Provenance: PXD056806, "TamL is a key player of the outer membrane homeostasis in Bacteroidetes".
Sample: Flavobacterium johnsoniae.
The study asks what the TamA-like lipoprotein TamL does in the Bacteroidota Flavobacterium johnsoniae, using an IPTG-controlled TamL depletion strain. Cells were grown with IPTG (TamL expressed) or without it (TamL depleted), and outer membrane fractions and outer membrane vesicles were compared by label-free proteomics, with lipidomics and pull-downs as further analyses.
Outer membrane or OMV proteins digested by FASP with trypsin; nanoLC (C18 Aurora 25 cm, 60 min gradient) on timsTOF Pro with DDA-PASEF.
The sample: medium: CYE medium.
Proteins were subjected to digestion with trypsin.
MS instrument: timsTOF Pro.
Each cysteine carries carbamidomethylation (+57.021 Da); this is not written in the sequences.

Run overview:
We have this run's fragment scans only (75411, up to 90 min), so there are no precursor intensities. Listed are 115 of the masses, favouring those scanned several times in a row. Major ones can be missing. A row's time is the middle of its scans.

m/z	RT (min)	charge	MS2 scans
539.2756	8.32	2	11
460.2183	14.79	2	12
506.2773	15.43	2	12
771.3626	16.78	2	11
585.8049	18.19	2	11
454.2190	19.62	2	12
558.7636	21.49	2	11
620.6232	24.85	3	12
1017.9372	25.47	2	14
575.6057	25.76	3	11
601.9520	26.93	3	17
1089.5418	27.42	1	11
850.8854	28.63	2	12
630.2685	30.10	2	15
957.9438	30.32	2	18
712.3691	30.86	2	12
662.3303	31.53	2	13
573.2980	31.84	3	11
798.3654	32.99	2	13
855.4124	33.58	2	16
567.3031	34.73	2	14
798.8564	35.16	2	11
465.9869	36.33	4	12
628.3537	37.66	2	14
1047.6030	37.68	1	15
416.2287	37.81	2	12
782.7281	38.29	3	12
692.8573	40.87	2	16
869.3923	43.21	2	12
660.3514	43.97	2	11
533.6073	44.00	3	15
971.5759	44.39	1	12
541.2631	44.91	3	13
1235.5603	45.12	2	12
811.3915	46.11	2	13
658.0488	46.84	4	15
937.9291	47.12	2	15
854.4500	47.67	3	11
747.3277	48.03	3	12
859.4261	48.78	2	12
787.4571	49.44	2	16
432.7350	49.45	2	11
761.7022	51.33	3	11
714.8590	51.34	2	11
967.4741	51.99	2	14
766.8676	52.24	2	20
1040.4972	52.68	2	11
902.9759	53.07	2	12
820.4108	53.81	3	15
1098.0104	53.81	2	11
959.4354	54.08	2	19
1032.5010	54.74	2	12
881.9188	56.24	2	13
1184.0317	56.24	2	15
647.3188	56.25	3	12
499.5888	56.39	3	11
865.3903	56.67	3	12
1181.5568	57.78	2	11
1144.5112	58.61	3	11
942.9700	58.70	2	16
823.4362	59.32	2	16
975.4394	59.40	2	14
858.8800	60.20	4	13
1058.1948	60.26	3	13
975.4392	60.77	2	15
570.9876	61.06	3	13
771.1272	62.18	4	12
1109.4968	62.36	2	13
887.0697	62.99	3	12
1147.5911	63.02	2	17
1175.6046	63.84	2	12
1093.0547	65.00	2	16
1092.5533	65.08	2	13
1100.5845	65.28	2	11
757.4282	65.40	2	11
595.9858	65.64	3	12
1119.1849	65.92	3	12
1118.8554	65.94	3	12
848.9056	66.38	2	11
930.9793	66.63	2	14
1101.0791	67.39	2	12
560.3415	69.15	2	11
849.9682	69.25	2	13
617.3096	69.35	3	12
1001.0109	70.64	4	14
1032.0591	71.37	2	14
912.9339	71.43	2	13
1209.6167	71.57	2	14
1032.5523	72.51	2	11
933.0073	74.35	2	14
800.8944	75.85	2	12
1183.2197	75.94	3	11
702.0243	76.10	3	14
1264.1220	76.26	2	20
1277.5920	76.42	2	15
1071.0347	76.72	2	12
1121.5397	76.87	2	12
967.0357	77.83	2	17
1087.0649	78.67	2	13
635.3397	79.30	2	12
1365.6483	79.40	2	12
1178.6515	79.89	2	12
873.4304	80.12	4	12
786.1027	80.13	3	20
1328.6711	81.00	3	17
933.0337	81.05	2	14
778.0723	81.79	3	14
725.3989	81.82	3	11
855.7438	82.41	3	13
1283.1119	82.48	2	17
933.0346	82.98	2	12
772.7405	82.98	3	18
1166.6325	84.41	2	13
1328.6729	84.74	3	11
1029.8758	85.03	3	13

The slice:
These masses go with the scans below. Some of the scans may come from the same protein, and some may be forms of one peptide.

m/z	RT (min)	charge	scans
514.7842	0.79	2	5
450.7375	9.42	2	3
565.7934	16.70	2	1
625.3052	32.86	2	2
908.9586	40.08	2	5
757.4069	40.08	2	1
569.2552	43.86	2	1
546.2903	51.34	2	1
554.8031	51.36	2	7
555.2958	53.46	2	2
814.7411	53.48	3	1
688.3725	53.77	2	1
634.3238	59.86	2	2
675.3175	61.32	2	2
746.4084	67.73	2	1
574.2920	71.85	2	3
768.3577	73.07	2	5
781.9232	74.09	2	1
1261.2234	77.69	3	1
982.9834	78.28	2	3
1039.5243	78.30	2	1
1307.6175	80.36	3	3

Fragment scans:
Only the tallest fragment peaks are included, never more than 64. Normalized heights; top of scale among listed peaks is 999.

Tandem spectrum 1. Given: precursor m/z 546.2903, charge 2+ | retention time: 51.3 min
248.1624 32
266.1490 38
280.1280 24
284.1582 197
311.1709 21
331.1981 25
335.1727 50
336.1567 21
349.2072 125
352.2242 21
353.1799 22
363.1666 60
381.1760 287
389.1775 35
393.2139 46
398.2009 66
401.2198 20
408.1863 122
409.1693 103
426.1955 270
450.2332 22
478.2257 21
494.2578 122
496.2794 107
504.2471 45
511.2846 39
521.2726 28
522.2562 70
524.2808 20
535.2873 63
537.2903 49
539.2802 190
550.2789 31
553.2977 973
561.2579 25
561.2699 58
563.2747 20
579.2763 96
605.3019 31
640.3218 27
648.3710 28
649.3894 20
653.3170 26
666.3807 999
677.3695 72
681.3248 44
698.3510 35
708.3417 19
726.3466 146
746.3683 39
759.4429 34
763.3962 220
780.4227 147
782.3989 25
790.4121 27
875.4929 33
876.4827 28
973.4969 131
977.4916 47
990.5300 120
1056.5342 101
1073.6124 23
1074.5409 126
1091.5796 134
Peaks accounted for:
248.1624 y2 +TK
349.2072 y3 +T
496.2794 y4 +F
553.2977 y5 +G
666.3807 y6 +L
763.3962 y7 +N(-nh3)
876.4827 y8 +I
990.5300 y9 +N
426.1955 b4
539.2802 b5 +L
331.1981 y3-H2O
535.2873 y5-H2O
648.3710 y6-H2O
746.3683 y7-NH3
973.4969 y9-NH3
311.1709 b3-H2O
408.1863 b4-H2O
409.1693 b4-NH3
521.2726 b5-H2O
522.2562 b5-NH3
579.2763 b6-NH3
726.3466 b7-NH3
398.2009 a4
511.2846 a5
537.2903 parent-H2O++
Rank 1: TNIN(-nh3)LGFTTK [65%]; or TN(-nh3)INLGFTTK [10%]; or another sequence or form [25%]
These differ only in where the modification sits.
Protein: SusC-like TonB-dependent receptor (Fjoh_4814, A5FAF5), if the peptide is right

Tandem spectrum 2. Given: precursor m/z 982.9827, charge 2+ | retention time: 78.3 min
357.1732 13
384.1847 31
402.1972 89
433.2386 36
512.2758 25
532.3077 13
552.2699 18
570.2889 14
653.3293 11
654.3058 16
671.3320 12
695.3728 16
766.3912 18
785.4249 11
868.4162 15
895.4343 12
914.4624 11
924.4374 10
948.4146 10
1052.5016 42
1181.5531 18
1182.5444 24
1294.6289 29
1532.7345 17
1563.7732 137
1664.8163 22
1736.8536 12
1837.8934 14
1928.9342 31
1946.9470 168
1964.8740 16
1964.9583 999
Peaks accounted for:
433.2386 y4
532.3077 y5 +V
695.3728 y6 +Y
924.4374 y8 +ND
1052.5016 y10 +AG
1181.5531 y11 +E
1294.6289 y12 +L
1563.7732 y15 +PAT
1664.8163 y16 +T
868.4162 y17++ +A
402.1972 b4
570.2889 b6 +PA
671.3320 b7 +T
1532.7345 b15
384.1847 b4-H2O
552.2699 b6-H2O
653.3293 b7-H2O
654.3058 b7-NH3
895.4343 b9-H2O
1964.9583 parent
512.2758 internal PATLE
Rank 1: QTATPATLEAGNDYVAQSK [99%]
Protein: SusC-like TonB-dependent receptor (Fjoh_4814, A5FAF5)

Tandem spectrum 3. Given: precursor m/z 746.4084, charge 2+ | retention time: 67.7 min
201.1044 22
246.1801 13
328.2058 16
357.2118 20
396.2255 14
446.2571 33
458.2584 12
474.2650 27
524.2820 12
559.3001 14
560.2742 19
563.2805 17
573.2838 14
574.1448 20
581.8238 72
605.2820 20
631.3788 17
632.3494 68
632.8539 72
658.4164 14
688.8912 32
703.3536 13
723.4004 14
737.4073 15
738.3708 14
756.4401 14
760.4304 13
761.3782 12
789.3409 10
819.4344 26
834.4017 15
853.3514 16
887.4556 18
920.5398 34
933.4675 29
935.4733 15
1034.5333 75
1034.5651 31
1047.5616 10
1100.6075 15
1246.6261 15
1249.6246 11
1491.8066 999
Peaks accounted for:
246.1801 y2 +VK
446.2571 y4 +AE
658.4164 y6 +VI
1034.5651 y9 +DFN
581.8238 y10++ +K
632.3494 y11++ +T
688.8912 y12++ +I
458.2584 b4
573.2838 b5 +D
834.4017 b7 +FN
933.4675 b8 +V
559.3001 b10++ +IA
1246.6261 b11 +E
357.2118 y3-H2O
737.4073 parent-H2O++
1491.8066 parent
632.8539 y11++ M+1
Rank 1: DITKDFNVIAEVK [99%]
Protein: SusC-like TonB-dependent receptor (Fjoh_4814, A5FAF5)

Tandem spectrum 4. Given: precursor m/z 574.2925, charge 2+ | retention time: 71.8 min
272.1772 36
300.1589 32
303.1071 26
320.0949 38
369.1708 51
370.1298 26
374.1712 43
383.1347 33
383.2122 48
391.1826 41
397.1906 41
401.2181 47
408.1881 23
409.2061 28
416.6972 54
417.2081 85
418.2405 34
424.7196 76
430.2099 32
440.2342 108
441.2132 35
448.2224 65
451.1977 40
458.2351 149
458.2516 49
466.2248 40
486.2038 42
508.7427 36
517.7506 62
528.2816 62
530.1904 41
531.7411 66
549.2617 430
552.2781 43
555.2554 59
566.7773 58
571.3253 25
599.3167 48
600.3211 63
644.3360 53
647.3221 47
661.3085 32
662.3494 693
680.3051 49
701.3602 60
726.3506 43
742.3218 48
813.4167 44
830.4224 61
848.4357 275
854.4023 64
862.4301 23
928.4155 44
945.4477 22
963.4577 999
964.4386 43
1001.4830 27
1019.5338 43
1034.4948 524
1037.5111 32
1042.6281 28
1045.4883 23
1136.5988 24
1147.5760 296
Peaks accounted for:
409.2061 y3 +DFK
466.2248 y4 +G
549.2617 y5 +T(-h2o)
662.3494 y6 +L
848.4357 y7 +W
424.7196 y7++
963.4577 y8 +D
1034.4948 y9 +A
517.7506 y9++
300.1589 b3 +LAD
599.3167 b5 +WL
854.4023 b8 +T(-h2o)GD
1001.4830 b9 +F
448.2224 y4-H2O
644.3360 y6-H2O
830.4224 y7-H2O
945.4477 y8-H2O
508.7427 y9-H2O++
571.3253 a5
1147.5760 parent
Rank 1: LADWLT(-h2o)GDFK [65%]; or LADWLTGD(-h2o)FK [20%]; or another sequence or form [15%]
These differ only in where the modification sits.
Protein: SusC-like TonB-dependent receptor (Fjoh_4814, A5FAF5)

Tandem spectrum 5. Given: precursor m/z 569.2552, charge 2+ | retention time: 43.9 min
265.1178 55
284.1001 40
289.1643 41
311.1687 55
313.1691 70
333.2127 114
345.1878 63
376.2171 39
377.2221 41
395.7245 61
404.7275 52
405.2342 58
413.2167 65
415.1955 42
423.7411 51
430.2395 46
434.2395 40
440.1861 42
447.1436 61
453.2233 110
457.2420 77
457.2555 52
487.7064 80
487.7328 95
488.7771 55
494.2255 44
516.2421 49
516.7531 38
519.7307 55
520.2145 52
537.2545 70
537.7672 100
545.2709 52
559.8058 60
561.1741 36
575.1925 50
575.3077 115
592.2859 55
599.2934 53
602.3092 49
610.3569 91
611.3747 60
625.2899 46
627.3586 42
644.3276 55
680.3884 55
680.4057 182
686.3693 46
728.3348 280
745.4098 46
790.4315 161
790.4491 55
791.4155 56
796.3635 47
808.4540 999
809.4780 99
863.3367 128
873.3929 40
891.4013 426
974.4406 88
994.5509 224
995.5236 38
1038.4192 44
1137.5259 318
Peaks accounted for:
289.1643 y2 +NR
599.2934 y4 +FY
728.3348 y5 +E
891.4013 y6 +Y
1038.4192 y7 +M(ox)
519.7307 y7++
873.3929 y6-H2O
974.4406 y7-CH4SO
537.2545 parent-CH4SO++
Rank 1: VM(ox)YEFYNR [99%]
Protein: SusC-like TonB-dependent receptor (Fjoh_4814, A5FAF5)
Likely co-fragmented peptide: AASVQAYLVSK (2+), giving y3 333.2127, b5 457.2420, y7 808.4540, y9 994.5509

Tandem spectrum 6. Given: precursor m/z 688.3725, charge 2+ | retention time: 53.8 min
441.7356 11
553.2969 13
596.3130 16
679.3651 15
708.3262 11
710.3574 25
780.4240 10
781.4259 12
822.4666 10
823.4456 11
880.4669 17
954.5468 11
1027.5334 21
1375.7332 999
Peaks accounted for:
553.2969 y5
780.4240 y7 +NL
596.3130 b5
710.3574 b6 +N
823.4456 b7 +L
880.4669 b8 +G
1027.5334 b9 +F
679.3651 parent-H2O++
1375.7332 parent
Rank 1: (pyro)-QRTNINLGFTTK [90%]
Protein: SusC-like TonB-dependent receptor (Fjoh_4814, A5FAF5)

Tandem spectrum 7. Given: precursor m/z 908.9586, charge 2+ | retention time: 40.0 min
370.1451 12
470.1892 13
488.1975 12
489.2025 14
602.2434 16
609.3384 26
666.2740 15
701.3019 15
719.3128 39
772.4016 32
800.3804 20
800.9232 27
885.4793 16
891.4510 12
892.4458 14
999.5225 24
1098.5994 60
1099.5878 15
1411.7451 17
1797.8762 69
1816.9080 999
Peaks accounted for:
609.3384 y5
772.4016 y6 +Y
885.4793 y7 +I
999.5225 y8 +N
1098.5994 y9 +V
800.9232 y14++
488.1975 b5-H2O
602.2434 b6-H2O
800.3804 b8-H2O
1816.9080 parent
Rank 1: SESTTNVVNIYGNYKK [90%]
Protein: SusC-like TonB-dependent receptor (Fjoh_4814, A5FAF5)

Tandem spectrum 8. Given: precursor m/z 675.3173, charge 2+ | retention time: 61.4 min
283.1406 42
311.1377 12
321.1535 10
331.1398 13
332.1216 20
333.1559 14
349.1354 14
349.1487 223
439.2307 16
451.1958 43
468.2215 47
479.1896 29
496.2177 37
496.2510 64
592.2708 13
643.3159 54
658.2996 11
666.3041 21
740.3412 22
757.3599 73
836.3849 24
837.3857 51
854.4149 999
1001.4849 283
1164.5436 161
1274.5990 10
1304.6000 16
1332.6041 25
Peaks accounted for:
439.2307 y3 +TYR
496.2510 y4 +G
643.3159 y5 +F
757.3599 y6 +N
854.4149 y7 +P
1001.4849 y8 +F
1164.5436 y9 +Y
349.1487 b3 +GQY
496.2177 b4 +F
740.3412 y6-NH3
837.3857 y7-NH3
1274.5990 y10-H2O
331.1398 b3-H2O
332.1216 b3-NH3
479.1896 b4-NH3
321.1535 a3
468.2215 a4
666.3041 parent-H2O++
311.1377 internal YF
Rank 1: GQYFPNFGTYR [99%]
Protein: SusC-like TonB-dependent receptor (Fjoh_4814, A5FAF5)

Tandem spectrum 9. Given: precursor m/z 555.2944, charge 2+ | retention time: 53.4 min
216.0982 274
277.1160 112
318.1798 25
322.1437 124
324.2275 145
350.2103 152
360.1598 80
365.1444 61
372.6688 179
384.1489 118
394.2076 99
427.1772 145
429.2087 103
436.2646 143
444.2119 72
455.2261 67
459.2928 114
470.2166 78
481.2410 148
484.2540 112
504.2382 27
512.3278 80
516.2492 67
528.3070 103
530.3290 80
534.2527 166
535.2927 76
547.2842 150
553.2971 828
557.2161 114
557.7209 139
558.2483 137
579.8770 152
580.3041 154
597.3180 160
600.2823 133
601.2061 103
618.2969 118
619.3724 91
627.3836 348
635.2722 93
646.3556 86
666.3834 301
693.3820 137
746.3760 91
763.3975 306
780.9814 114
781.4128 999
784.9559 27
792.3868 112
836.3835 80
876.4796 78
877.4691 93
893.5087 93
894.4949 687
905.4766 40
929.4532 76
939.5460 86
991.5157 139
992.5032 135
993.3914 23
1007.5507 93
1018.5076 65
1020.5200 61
Peaks accounted for:
553.2971 y5
666.3834 y6 +L
781.4128 y7 +N(deam)
894.4949 y8 +I
216.0982 b2 +TN
444.2119 b4 +IN(deam)
535.2927 y5-H2O
763.3975 y7-H2O
876.4796 y8-H2O
877.4691 y8-NH3
991.5157 y9-NH3
318.1798 internal LGF
Rank 1: TNIN(deam)LGFTTK [75%]; or another sequence or form [25%]
Protein: SusC-like TonB-dependent receptor (Fjoh_4814, A5FAF5), if the peptide is right

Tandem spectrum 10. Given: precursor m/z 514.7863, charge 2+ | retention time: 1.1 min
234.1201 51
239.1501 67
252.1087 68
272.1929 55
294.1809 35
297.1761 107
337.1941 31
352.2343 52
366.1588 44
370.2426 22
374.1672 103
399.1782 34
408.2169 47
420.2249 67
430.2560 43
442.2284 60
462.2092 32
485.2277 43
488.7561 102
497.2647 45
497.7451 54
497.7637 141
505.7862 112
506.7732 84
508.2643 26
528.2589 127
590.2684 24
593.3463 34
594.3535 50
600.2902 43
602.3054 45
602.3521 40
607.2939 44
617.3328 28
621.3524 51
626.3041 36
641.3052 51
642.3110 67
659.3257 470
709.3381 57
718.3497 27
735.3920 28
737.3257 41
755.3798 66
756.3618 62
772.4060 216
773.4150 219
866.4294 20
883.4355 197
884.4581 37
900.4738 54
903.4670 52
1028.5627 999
Peaks accounted for:
294.1809 y2 +FK
408.2169 y3 +N
602.3054 y5 +GH
659.3257 y6 +G
772.4060 y7 +L
900.4738 y8 +Q
370.2426 b3 +KQL
621.3524 b6 +GGH
735.3920 b7 +N
528.2589 y4-NH3
642.3110 y6-NH3
755.3798 y7-NH3
883.4355 y8-NH3
442.2284 y8-NH3++
239.1501 b2-H2O
352.2343 b3-H2O
718.3497 b7-NH3
505.7862 parent-H2O++
1028.5627 parent
252.1087 internal GGH
399.1782 internal HNF
Rank 1: KQLGGHNFK [99%]
Protein: SusC-like TonB-dependent receptor (Fjoh_4814, A5FAF5)

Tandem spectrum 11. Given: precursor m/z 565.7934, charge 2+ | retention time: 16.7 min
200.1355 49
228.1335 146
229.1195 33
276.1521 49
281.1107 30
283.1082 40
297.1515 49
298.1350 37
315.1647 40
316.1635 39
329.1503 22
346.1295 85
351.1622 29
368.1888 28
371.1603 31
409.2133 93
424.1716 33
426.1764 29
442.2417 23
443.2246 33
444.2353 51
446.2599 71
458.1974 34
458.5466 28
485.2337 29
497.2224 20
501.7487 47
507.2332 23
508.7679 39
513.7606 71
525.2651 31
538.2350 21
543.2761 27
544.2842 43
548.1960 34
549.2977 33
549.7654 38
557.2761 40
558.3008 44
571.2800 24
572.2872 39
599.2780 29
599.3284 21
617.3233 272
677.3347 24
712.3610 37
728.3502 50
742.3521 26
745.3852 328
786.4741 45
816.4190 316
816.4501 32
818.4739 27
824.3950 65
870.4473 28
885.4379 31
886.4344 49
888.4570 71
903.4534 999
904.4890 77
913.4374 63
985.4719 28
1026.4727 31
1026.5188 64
Peaks accounted for:
276.1521 y2 +EK
446.2599 y4 +LG
617.3233 y6 +GN
745.3852 y7 +Q
816.4190 y8 +A
903.4534 y9 +S
508.7679 y10++ +L
228.1335 b2 +NL
315.1647 b3 +S
571.2800 b6 +AQG
543.2761 y5-NH3
728.3502 y7-NH3
885.4379 y9-H2O
886.4344 y9-NH3
443.2246 y9-H2O++
297.1515 b3-H2O
298.1350 b3-NH3
368.1888 b4-H2O
200.1355 a2
557.2761 parent-NH3++
Rank 1: NLSAQGNLGEK [99%]
Protein: SusC-like TonB-dependent receptor (Fjoh_4814, A5FAF5)

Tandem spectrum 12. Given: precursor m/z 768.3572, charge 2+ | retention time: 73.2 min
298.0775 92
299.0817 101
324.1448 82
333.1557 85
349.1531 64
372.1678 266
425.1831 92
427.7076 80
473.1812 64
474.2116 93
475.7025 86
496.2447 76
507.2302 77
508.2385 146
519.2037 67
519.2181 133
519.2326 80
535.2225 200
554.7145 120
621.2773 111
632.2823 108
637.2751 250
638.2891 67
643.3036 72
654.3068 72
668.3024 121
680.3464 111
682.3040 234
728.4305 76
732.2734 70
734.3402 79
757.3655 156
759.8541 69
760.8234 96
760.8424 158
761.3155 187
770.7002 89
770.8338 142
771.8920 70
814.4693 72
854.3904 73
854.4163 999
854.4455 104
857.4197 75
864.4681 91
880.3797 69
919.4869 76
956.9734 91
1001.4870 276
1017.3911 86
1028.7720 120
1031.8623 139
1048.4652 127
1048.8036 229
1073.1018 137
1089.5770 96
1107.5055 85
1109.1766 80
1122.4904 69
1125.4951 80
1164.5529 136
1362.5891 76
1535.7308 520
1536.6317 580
Against scan 8, the neutral mass is about 186.08 Da heavier. Recurring here: scan 8's y6, y7, y8 and y9. Moved by the same mass: scan 8's b4 to 682.3040 (b5 here).
Peaks accounted for:
757.3655 y6
854.4163 y7 +P
427.7076 y7++
1001.4870 y8 +F
1164.5529 y9 +Y
372.1678 b3 +WGQ
682.3040 b5 +YF
638.2891 y10-NH3++
654.3068 a5
759.8541 parent-NH3++
349.1531 internal GQY
Rank 1: WGQYFPNFGTYR [90%]
Protein: SusC-like TonB-dependent receptor (Fjoh_4814, A5FAF5)

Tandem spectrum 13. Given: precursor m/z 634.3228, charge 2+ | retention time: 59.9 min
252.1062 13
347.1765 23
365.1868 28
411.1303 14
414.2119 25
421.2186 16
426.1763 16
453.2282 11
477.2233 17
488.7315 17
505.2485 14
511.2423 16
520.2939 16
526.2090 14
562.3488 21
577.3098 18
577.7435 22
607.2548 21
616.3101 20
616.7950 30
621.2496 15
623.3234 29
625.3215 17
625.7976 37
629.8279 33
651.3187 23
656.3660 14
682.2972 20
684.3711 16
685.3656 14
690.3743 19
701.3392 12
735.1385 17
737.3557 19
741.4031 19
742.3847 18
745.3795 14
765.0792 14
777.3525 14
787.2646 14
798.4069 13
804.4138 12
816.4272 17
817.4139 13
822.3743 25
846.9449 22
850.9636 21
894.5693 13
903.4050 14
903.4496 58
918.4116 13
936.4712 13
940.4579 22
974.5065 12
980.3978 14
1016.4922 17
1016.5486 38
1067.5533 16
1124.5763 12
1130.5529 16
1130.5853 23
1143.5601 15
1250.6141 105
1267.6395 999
Compared with scan 11, the neutral mass is about 137.06 Da heavier. The peaks in common include that scan's y7, y8 and y9. Moved by the same mass: that scan's b2 to 365.1868 (b3 here).
Peaks accounted for:
745.3795 y7
816.4272 y8 +A
903.4496 y9 +S
1016.5486 y10 +L
1130.5853 y11 +N
252.1062 b2 +HN
365.1868 b3 +L
651.3187 b6 +SAQ
822.3743 b8 +GN
798.4069 y8-H2O
347.1765 b3-H2O
505.2485 b5-H2O
623.3234 a6
625.3215 parent-H2O++
625.7976 parent-NH3++
1267.6395 parent
Rank 1: HNLSAQGNLGEK [99%]
Protein: SusC-like TonB-dependent receptor (Fjoh_4814, A5FAF5)

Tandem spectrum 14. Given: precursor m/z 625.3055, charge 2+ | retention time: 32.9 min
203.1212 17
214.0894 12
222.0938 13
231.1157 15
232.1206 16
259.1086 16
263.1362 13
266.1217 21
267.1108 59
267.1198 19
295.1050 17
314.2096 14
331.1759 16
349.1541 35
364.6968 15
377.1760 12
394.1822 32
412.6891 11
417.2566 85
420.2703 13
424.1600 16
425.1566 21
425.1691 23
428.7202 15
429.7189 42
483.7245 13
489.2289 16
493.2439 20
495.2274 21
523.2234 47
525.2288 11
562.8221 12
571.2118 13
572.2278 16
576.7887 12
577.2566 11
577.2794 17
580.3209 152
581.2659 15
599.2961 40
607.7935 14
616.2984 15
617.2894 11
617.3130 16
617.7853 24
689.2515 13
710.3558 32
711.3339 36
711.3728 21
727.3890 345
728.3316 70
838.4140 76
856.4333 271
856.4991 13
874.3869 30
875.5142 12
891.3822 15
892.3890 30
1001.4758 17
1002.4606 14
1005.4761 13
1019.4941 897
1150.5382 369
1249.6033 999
Peaks accounted for:
417.2566 y3 +NRK
580.3209 y4 +Y
727.3890 y5 +F
856.4333 y6 +E
428.7202 y6++
1019.4941 y7 +Y
1150.5382 y8 +M
231.1157 b2 +VM
394.1822 b3 +Y
523.2234 b4 +E
838.4140 y6-H2O
1002.4606 y7-NH3
203.1212 a2
495.2274 a4
616.2984 parent-H2O++
1249.6033 parent
Rank 1: VMYEFYNRK [99%]
Protein: SusC-like TonB-dependent receptor (Fjoh_4814, A5FAF5)

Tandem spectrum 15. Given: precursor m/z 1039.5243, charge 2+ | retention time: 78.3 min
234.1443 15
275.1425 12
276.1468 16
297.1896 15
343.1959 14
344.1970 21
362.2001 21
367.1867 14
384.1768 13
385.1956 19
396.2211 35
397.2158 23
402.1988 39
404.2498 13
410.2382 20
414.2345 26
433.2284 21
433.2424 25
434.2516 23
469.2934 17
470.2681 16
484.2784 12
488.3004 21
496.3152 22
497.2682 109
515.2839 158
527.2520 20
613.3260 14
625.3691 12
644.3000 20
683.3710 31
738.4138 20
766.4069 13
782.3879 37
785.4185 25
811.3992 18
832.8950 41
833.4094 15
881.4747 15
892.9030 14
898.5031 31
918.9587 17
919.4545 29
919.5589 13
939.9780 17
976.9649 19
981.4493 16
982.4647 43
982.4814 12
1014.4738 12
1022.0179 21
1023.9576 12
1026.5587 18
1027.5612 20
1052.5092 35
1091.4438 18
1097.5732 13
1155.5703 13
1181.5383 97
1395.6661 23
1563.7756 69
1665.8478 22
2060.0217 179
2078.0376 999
Compared with scan 2, this peptide measures about 113.08 Da heavier. The peaks in common include that scan's y4, y10, y11 and y15. Shifted by that mass: scan 2's b4 to 515.2839 (b5 here), b6 to 683.3710 (b7 here).
Peaks accounted for:
234.1443 y2 +SK
362.2001 y3 +Q
433.2424 y4 +A
981.4493 y9
1052.5092 y10 +A
1181.5383 y11 +E
1395.6661 y13 +TL
1563.7756 y15 +PA
782.3879 y15++
832.8950 y16++ +T
918.9587 y18++ +TA
343.1959 b3 +IQT
414.2345 b4 +A
515.2839 b5 +T
683.3710 b7 +PA
1026.5587 b10 +TLE
1097.5732 b11 +A
344.1970 y3-H2O
396.2211 b4-H2O
397.2158 b4-NH3
497.2682 b5-H2O
766.4069 b8-H2O
2078.0376 parent
402.1988 internal QTAT
919.4545 y18++ M+1
1027.5612 b10 M+1
Rank 1: IQTATPATLEAGNDYVAQSK [99%]
Protein: SusC-like TonB-dependent receptor (Fjoh_4814, A5FAF5)

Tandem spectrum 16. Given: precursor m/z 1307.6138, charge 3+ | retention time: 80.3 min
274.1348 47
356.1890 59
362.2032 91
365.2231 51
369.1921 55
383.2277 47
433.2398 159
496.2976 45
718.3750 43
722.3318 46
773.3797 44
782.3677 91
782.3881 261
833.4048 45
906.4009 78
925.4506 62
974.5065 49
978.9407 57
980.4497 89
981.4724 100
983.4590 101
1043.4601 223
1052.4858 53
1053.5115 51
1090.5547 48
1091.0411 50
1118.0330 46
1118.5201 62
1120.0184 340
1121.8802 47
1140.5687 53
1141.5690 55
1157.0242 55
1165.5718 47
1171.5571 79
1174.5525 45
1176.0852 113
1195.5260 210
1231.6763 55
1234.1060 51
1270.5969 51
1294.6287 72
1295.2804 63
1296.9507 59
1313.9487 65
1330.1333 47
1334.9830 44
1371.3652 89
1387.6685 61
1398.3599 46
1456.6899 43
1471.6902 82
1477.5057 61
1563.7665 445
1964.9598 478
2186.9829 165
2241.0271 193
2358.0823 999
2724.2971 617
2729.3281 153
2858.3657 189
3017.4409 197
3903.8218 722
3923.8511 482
Compared with scan 15, the neutral mass is about 1842.79 Da heavier. The peaks in common include scan 15's y3, y4, y15 and y15++. Shifted by that mass: scan 15's b5 to 2358.0823 (b21 here).
Peaks accounted for:
362.2032 y3 +QSK
433.2398 y4 +A
981.4724 y9
1294.6287 y12 +LEA
1563.7665 y15 +PAT
782.3881 y15++
1964.9598 y19
1140.5687 y22++ +TTI
1176.0852 y23++ +A
1195.5260 b10
2358.0823 b21
773.3797 y15-H2O++
383.2277 internal PATL
Rank 1: FLAWDSWSAMPYDATTIQTATPATLEAGNDYVAQSK [90%]
Protein: SusC-like TonB-dependent receptor (Fjoh_4814, A5FAF5)

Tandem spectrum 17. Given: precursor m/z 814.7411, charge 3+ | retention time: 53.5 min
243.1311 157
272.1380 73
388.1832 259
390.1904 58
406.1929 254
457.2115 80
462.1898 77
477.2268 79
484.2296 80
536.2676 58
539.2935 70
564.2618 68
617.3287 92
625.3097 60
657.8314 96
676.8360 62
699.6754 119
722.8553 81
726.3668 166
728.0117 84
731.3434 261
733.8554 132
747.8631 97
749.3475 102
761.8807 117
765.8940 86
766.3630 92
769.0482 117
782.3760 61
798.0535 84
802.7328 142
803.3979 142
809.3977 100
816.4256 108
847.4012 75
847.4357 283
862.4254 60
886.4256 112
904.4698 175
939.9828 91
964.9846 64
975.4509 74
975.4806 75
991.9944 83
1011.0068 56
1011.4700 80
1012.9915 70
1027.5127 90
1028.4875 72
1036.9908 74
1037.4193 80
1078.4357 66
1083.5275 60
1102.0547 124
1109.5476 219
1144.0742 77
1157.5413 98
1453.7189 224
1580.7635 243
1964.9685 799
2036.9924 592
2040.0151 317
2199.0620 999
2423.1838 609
Peaks accounted for:
617.3287 y6
816.4256 y8 +AQ
1580.7635 y15
847.4357 y16++ +L
939.9828 y18++ +NA
2036.9924 y20 +AS
243.1311 b2 +EL
406.1929 b3 +Y
477.2268 b4 +A
564.2618 b5 +S
749.3475 b7 +NA
862.4254 b8 +L
272.1380 y5-NH3++
886.4256 y9-NH3
625.3097 y12-H2O++
726.3668 y14-H2O++
782.3760 y15-NH3++
388.1832 b3-H2O
731.3434 b7-H2O
1157.5413 b11-H2O
536.2676 a5
Rank 1: ELYASNALQ(-nh3)TTHNLSAQGNLGEK [20%]; or ELYASNALQTTHN(-nh3)LSAQGNLGEK [10%]; or ELYASNALQTTHNLSAQ(-nh3)GNLGEK [5%]; or another sequence or form [65%]
These differ only in where the modification sits.
Protein: SusC-like TonB-dependent receptor (Fjoh_4814, A5FAF5), if the peptide is right

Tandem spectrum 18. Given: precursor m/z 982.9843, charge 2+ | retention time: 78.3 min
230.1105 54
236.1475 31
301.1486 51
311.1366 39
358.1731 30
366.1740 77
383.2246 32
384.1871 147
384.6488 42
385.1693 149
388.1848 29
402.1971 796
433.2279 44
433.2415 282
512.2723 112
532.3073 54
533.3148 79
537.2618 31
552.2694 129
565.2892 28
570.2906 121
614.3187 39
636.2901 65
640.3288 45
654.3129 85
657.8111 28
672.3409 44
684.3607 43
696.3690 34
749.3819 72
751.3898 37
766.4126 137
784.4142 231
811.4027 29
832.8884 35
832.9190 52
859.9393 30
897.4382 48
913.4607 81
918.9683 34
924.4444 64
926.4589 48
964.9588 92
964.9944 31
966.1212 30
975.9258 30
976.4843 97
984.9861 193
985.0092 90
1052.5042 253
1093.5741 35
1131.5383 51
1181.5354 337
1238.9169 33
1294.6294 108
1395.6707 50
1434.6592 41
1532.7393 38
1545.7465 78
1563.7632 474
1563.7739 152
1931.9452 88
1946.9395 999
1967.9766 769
Same precursor as scan 2 and at about the same time. Recurring here: that scan's b15, y4, y5, y8, y10, y11, y12 and y15.
Peaks accounted for:
433.2415 y4
532.3073 y5 +V
924.4444 y8 +NDY
1052.5042 y10 +AG
1181.5354 y11 +E
1294.6294 y12 +L
1395.6707 y13 +T
1563.7632 y15 +PA
832.9190 y16++ +T
918.9683 y18++ +TA
230.1105 b2 +QT
301.1486 b3 +A
402.1971 b4 +T
570.2906 b6 +PA
784.4142 b8 +TL
913.4607 b9 +E
1532.7393 b15
1545.7465 y15-H2O
384.1871 b4-H2O
385.1693 b4-NH3
552.2694 b6-H2O
654.3129 b7-NH3
766.4126 b8-H2O
512.2723 internal PATLE
Rank 1: QTATPATLEAGNDYVAQSK [99%]
Protein: SusC-like TonB-dependent receptor (Fjoh_4814, A5FAF5)

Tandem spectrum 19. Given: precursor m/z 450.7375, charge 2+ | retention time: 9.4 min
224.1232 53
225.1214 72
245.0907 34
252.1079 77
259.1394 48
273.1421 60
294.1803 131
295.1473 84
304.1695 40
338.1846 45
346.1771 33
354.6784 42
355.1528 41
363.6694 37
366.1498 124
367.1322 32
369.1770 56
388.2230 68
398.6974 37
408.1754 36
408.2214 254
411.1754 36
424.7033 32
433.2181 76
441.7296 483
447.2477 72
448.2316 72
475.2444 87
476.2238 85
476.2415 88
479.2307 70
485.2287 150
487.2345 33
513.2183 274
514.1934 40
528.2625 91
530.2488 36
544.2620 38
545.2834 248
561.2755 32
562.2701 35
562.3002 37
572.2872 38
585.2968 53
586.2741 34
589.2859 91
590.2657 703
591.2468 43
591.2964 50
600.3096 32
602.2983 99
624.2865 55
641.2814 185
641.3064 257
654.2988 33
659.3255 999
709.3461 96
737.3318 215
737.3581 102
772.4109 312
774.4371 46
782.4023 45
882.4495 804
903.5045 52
Against scan 10, this peptide measures about 128.10 Da lighter. Recurring here: that scan's y2, y3, y5, y6 and y7.
Peaks accounted for:
294.1803 y2 +FK
408.2214 y3 +N
545.2834 y4 +H
273.1421 y4++
602.2983 y5 +G
659.3255 y6 +G
772.4109 y7 +L
528.2625 y4-NH3
225.1214 b2-NH3
338.1846 b4-H2O
475.2444 b5-H2O
476.2238 b5-NH3
589.2859 b6-H2O
590.2657 b6-NH3
295.1473 b6-H2O++
737.3318 b7-NH3
369.1770 b7-NH3++
441.7296 parent-H2O++
252.1079 internal HN
366.1498 internal GGHN
Rank 1: QLGGHNFK [99%]
Protein: SusC-like TonB-dependent receptor (Fjoh_4814, A5FAF5)

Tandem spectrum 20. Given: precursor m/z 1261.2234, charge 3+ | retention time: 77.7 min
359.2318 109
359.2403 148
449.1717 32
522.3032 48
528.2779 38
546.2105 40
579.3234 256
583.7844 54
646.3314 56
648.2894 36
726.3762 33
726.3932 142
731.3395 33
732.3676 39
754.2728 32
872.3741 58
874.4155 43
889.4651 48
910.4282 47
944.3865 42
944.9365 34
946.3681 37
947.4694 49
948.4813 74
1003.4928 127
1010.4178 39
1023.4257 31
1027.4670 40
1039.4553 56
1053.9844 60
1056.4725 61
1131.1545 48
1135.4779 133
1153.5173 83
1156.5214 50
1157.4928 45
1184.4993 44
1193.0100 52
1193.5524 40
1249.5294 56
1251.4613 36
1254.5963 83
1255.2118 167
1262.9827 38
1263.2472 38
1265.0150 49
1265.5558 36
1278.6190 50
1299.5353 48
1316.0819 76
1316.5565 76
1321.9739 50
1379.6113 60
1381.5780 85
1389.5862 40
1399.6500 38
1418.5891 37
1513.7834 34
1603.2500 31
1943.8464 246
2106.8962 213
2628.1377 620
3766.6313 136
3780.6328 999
Peaks accounted for:
359.2403 y3 +ALR
522.3032 y4 +Y
579.3234 y5 +G
726.3932 y6 +F
889.4651 y7 +Y
1003.4928 y9 +GG
583.7844 y10++ +Y
1943.8464 y19
2106.8962 y20 +Y
1135.4779 y21++ +Y
2628.1377 y24 +PFN
646.3314 b6
910.4282 b8 +TY
1153.5173 b10 +DQ
1379.6113 b12-H2O
1255.2118 parent-NH3+++
3780.6328 parent
Rank 1: VMTINSTYDQPFNYYGGSGTDDTSYGGYFGYALR as its M+1 isotope [90%]
Protein: SusC-like TonB-dependent receptor (Fjoh_4814, A5FAF5)

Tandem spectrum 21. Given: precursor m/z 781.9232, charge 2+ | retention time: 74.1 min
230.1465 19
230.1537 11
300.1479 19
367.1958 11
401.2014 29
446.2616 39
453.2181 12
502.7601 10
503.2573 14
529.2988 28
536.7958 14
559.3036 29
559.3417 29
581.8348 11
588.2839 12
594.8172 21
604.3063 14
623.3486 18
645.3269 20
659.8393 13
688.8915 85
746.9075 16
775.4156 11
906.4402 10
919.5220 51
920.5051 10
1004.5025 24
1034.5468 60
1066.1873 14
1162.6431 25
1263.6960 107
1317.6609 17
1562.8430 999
Against scan 3, the neutral mass is about 71.03 Da heavier. Shared peaks include scan 3's y4, y9, y10++ and y12++. Shifted by that mass, divided by the ion's charge: that scan's b4 to 529.2988 (b5 here), b8 to 1004.5025 (b9 here), b10++ to 594.8172 (b11++ here), b11 to 1317.6609 (b12 here).
Peaks accounted for:
446.2616 y4
559.3417 y5 +I
919.5220 y8 +FNV
1034.5468 y9 +D
1162.6431 y10 +K
581.8348 y10++
1263.6960 y11 +T
688.8915 y12++ +I
401.2014 b4
529.2988 b5 +K
453.2181 b8++ +DFN
1004.5025 b9 +V
502.7601 b9++
559.3036 b10++ +I
594.8172 b11++ +A
1317.6609 b12 +E
623.3486 y11-H2O++
1562.8430 parent
Rank 1: ADITKDFNVIAEVK [99%]
Protein: SusC-like TonB-dependent receptor (Fjoh_4814, A5FAF5)

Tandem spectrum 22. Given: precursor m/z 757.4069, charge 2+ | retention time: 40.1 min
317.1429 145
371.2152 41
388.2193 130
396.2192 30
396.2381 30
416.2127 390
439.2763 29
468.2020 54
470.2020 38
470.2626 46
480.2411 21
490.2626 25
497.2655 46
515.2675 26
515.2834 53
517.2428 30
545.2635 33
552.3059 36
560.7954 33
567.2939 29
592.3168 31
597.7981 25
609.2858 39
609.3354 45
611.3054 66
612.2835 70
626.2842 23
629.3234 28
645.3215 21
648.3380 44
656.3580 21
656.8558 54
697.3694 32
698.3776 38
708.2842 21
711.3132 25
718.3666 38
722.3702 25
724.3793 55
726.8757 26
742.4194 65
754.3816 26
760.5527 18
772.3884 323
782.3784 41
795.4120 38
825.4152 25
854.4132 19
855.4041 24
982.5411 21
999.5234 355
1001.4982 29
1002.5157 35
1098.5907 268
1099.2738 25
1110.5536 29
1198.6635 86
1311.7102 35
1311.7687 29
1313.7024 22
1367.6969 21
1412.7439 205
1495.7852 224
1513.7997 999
Compared with scan 7, the neutral mass is about 303.10 Da lighter. Recurring here: that scan's y5, y6, y8 and y9.
Peaks accounted for:
552.3059 y4
609.3354 y5 +G
772.3884 y6 +Y
999.5234 y8 +NI
1098.5907 y9 +V
1311.7102 y11 +NV
656.3580 y11++
1412.7439 y12 +T
317.1429 b3 +TTN
416.2127 b4 +V
515.2834 b5 +V
629.3234 b6 +N
742.4194 b7 +I
1367.6969 b12
592.3168 y5-NH3
698.3776 y12-NH3++
497.2655 b5-H2O
611.3054 b6-H2O
388.2193 a4
1513.7997 parent
490.2626 internal VNIY
Rank 1: TTNVVNIYGNYKK [99%]
Protein: SusC-like TonB-dependent receptor (Fjoh_4814, A5FAF5)

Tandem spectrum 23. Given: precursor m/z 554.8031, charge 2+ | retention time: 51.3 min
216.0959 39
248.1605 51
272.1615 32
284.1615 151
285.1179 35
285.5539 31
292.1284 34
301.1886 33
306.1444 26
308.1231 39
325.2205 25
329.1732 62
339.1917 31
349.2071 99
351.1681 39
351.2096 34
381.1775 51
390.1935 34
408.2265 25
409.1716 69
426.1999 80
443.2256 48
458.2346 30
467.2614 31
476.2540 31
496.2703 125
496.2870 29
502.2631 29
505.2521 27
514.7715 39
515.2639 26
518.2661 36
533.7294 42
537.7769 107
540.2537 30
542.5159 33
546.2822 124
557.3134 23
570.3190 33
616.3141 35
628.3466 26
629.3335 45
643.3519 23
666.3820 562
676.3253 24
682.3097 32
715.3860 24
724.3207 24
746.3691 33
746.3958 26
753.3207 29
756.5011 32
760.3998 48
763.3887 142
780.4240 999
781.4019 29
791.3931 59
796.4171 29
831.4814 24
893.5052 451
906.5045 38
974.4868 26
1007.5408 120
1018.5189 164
Against scan 6, the neutral mass is about 267.14 Da lighter. Recurring here: that scan's y7. Shifted by that mass: that scan's b6 to 443.2256 (b4 here), b9 to 760.3998 (b7 here).
Peaks accounted for:
248.1605 y2 +TK
349.2071 y3 +T
496.2703 y4 +F
666.3820 y6 +LG
780.4240 y7 +N
893.5052 y8 +I
1007.5408 y9 +N
216.0959 b2 +TN
443.2256 b4 +IN
760.3998 b7 +LGF
763.3887 y7-NH3
426.1999 b4-NH3
301.1886 a3
546.2822 parent-NH3++
306.1444 internal GFT
Rank 1: TNINLGFTTK [99%]
Protein: SusC-like TonB-dependent receptor (Fjoh_4814, A5FAF5)

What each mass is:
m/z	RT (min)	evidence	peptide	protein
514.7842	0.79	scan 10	KQLGGHNFK	SusC-like TonB-dependent receptor (A5FAF5)
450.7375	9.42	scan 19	QLGGHNFK	SusC-like TonB-dependent receptor (A5FAF5)
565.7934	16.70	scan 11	NLSAQGNLGEK	SusC-like TonB-dependent receptor (A5FAF5)
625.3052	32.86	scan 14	VMYEFYNRK	SusC-like TonB-dependent receptor (A5FAF5)
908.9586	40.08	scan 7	SESTTNVVNIYGNYKK	SusC-like TonB-dependent receptor (A5FAF5)
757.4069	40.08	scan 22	TTNVVNIYGNYKK	SusC-like TonB-dependent receptor (A5FAF5)
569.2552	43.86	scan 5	VM(ox)YEFYNR	SusC-like TonB-dependent receptor (A5FAF5)
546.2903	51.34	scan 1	TNIN(-nh3)LGFTTK (uncertain)	SusC-like TonB-dependent receptor (A5FAF5), if the peptide is right
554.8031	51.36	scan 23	TNINLGFTTK	SusC-like TonB-dependent receptor (A5FAF5)
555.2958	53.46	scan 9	TNIN(deam)LGFTTK (uncertain)	SusC-like TonB-dependent receptor (A5FAF5), if the peptide is right
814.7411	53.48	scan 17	ELYASNALQ(-nh3)TTHNLSAQGNLGEK (only a guess)	SusC-like TonB-dependent receptor (A5FAF5), if the peptide is right
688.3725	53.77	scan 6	(pyro)-QRTNINLGFTTK	SusC-like TonB-dependent receptor (A5FAF5)
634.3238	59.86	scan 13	HNLSAQGNLGEK	SusC-like TonB-dependent receptor (A5FAF5)
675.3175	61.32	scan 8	GQYFPNFGTYR	SusC-like TonB-dependent receptor (A5FAF5)
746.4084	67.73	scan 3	DITKDFNVIAEVK	SusC-like TonB-dependent receptor (A5FAF5)
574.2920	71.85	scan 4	LADWLT(-h2o)GDFK (site uncertain)	SusC-like TonB-dependent receptor (A5FAF5)
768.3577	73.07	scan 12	WGQYFPNFGTYR	SusC-like TonB-dependent receptor (A5FAF5)
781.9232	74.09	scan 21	ADITKDFNVIAEVK	SusC-like TonB-dependent receptor (A5FAF5)
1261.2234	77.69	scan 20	VMTINSTYDQPFNYYGGSGTDDTSYGGYFGYALR as its M+1 isotope	SusC-like TonB-dependent receptor (A5FAF5)
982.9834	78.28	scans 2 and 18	QTATPATLEAGNDYVAQSK	SusC-like TonB-dependent receptor (A5FAF5)
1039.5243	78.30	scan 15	IQTATPATLEAGNDYVAQSK	SusC-like TonB-dependent receptor (A5FAF5)
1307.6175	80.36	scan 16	FLAWDSWSAMPYDATTIQTATPATLEAGNDYVAQSK	SusC-like TonB-dependent receptor (A5FAF5)

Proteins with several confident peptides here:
- Scans 2, 3, 4, 5, 6, 7, 8, 10, 11, 12, 13, 14, 15, 16, 18, 19, 20, 21, 22 and 23: 19 peptides of SusC-like TonB-dependent receptor (Fjoh_4814, A5FAF5). These scans cover residues 340-351, 375-442, 474-496 and 502-561 of its 1095 residues. Scans 1, 9 and 17 may belong here too.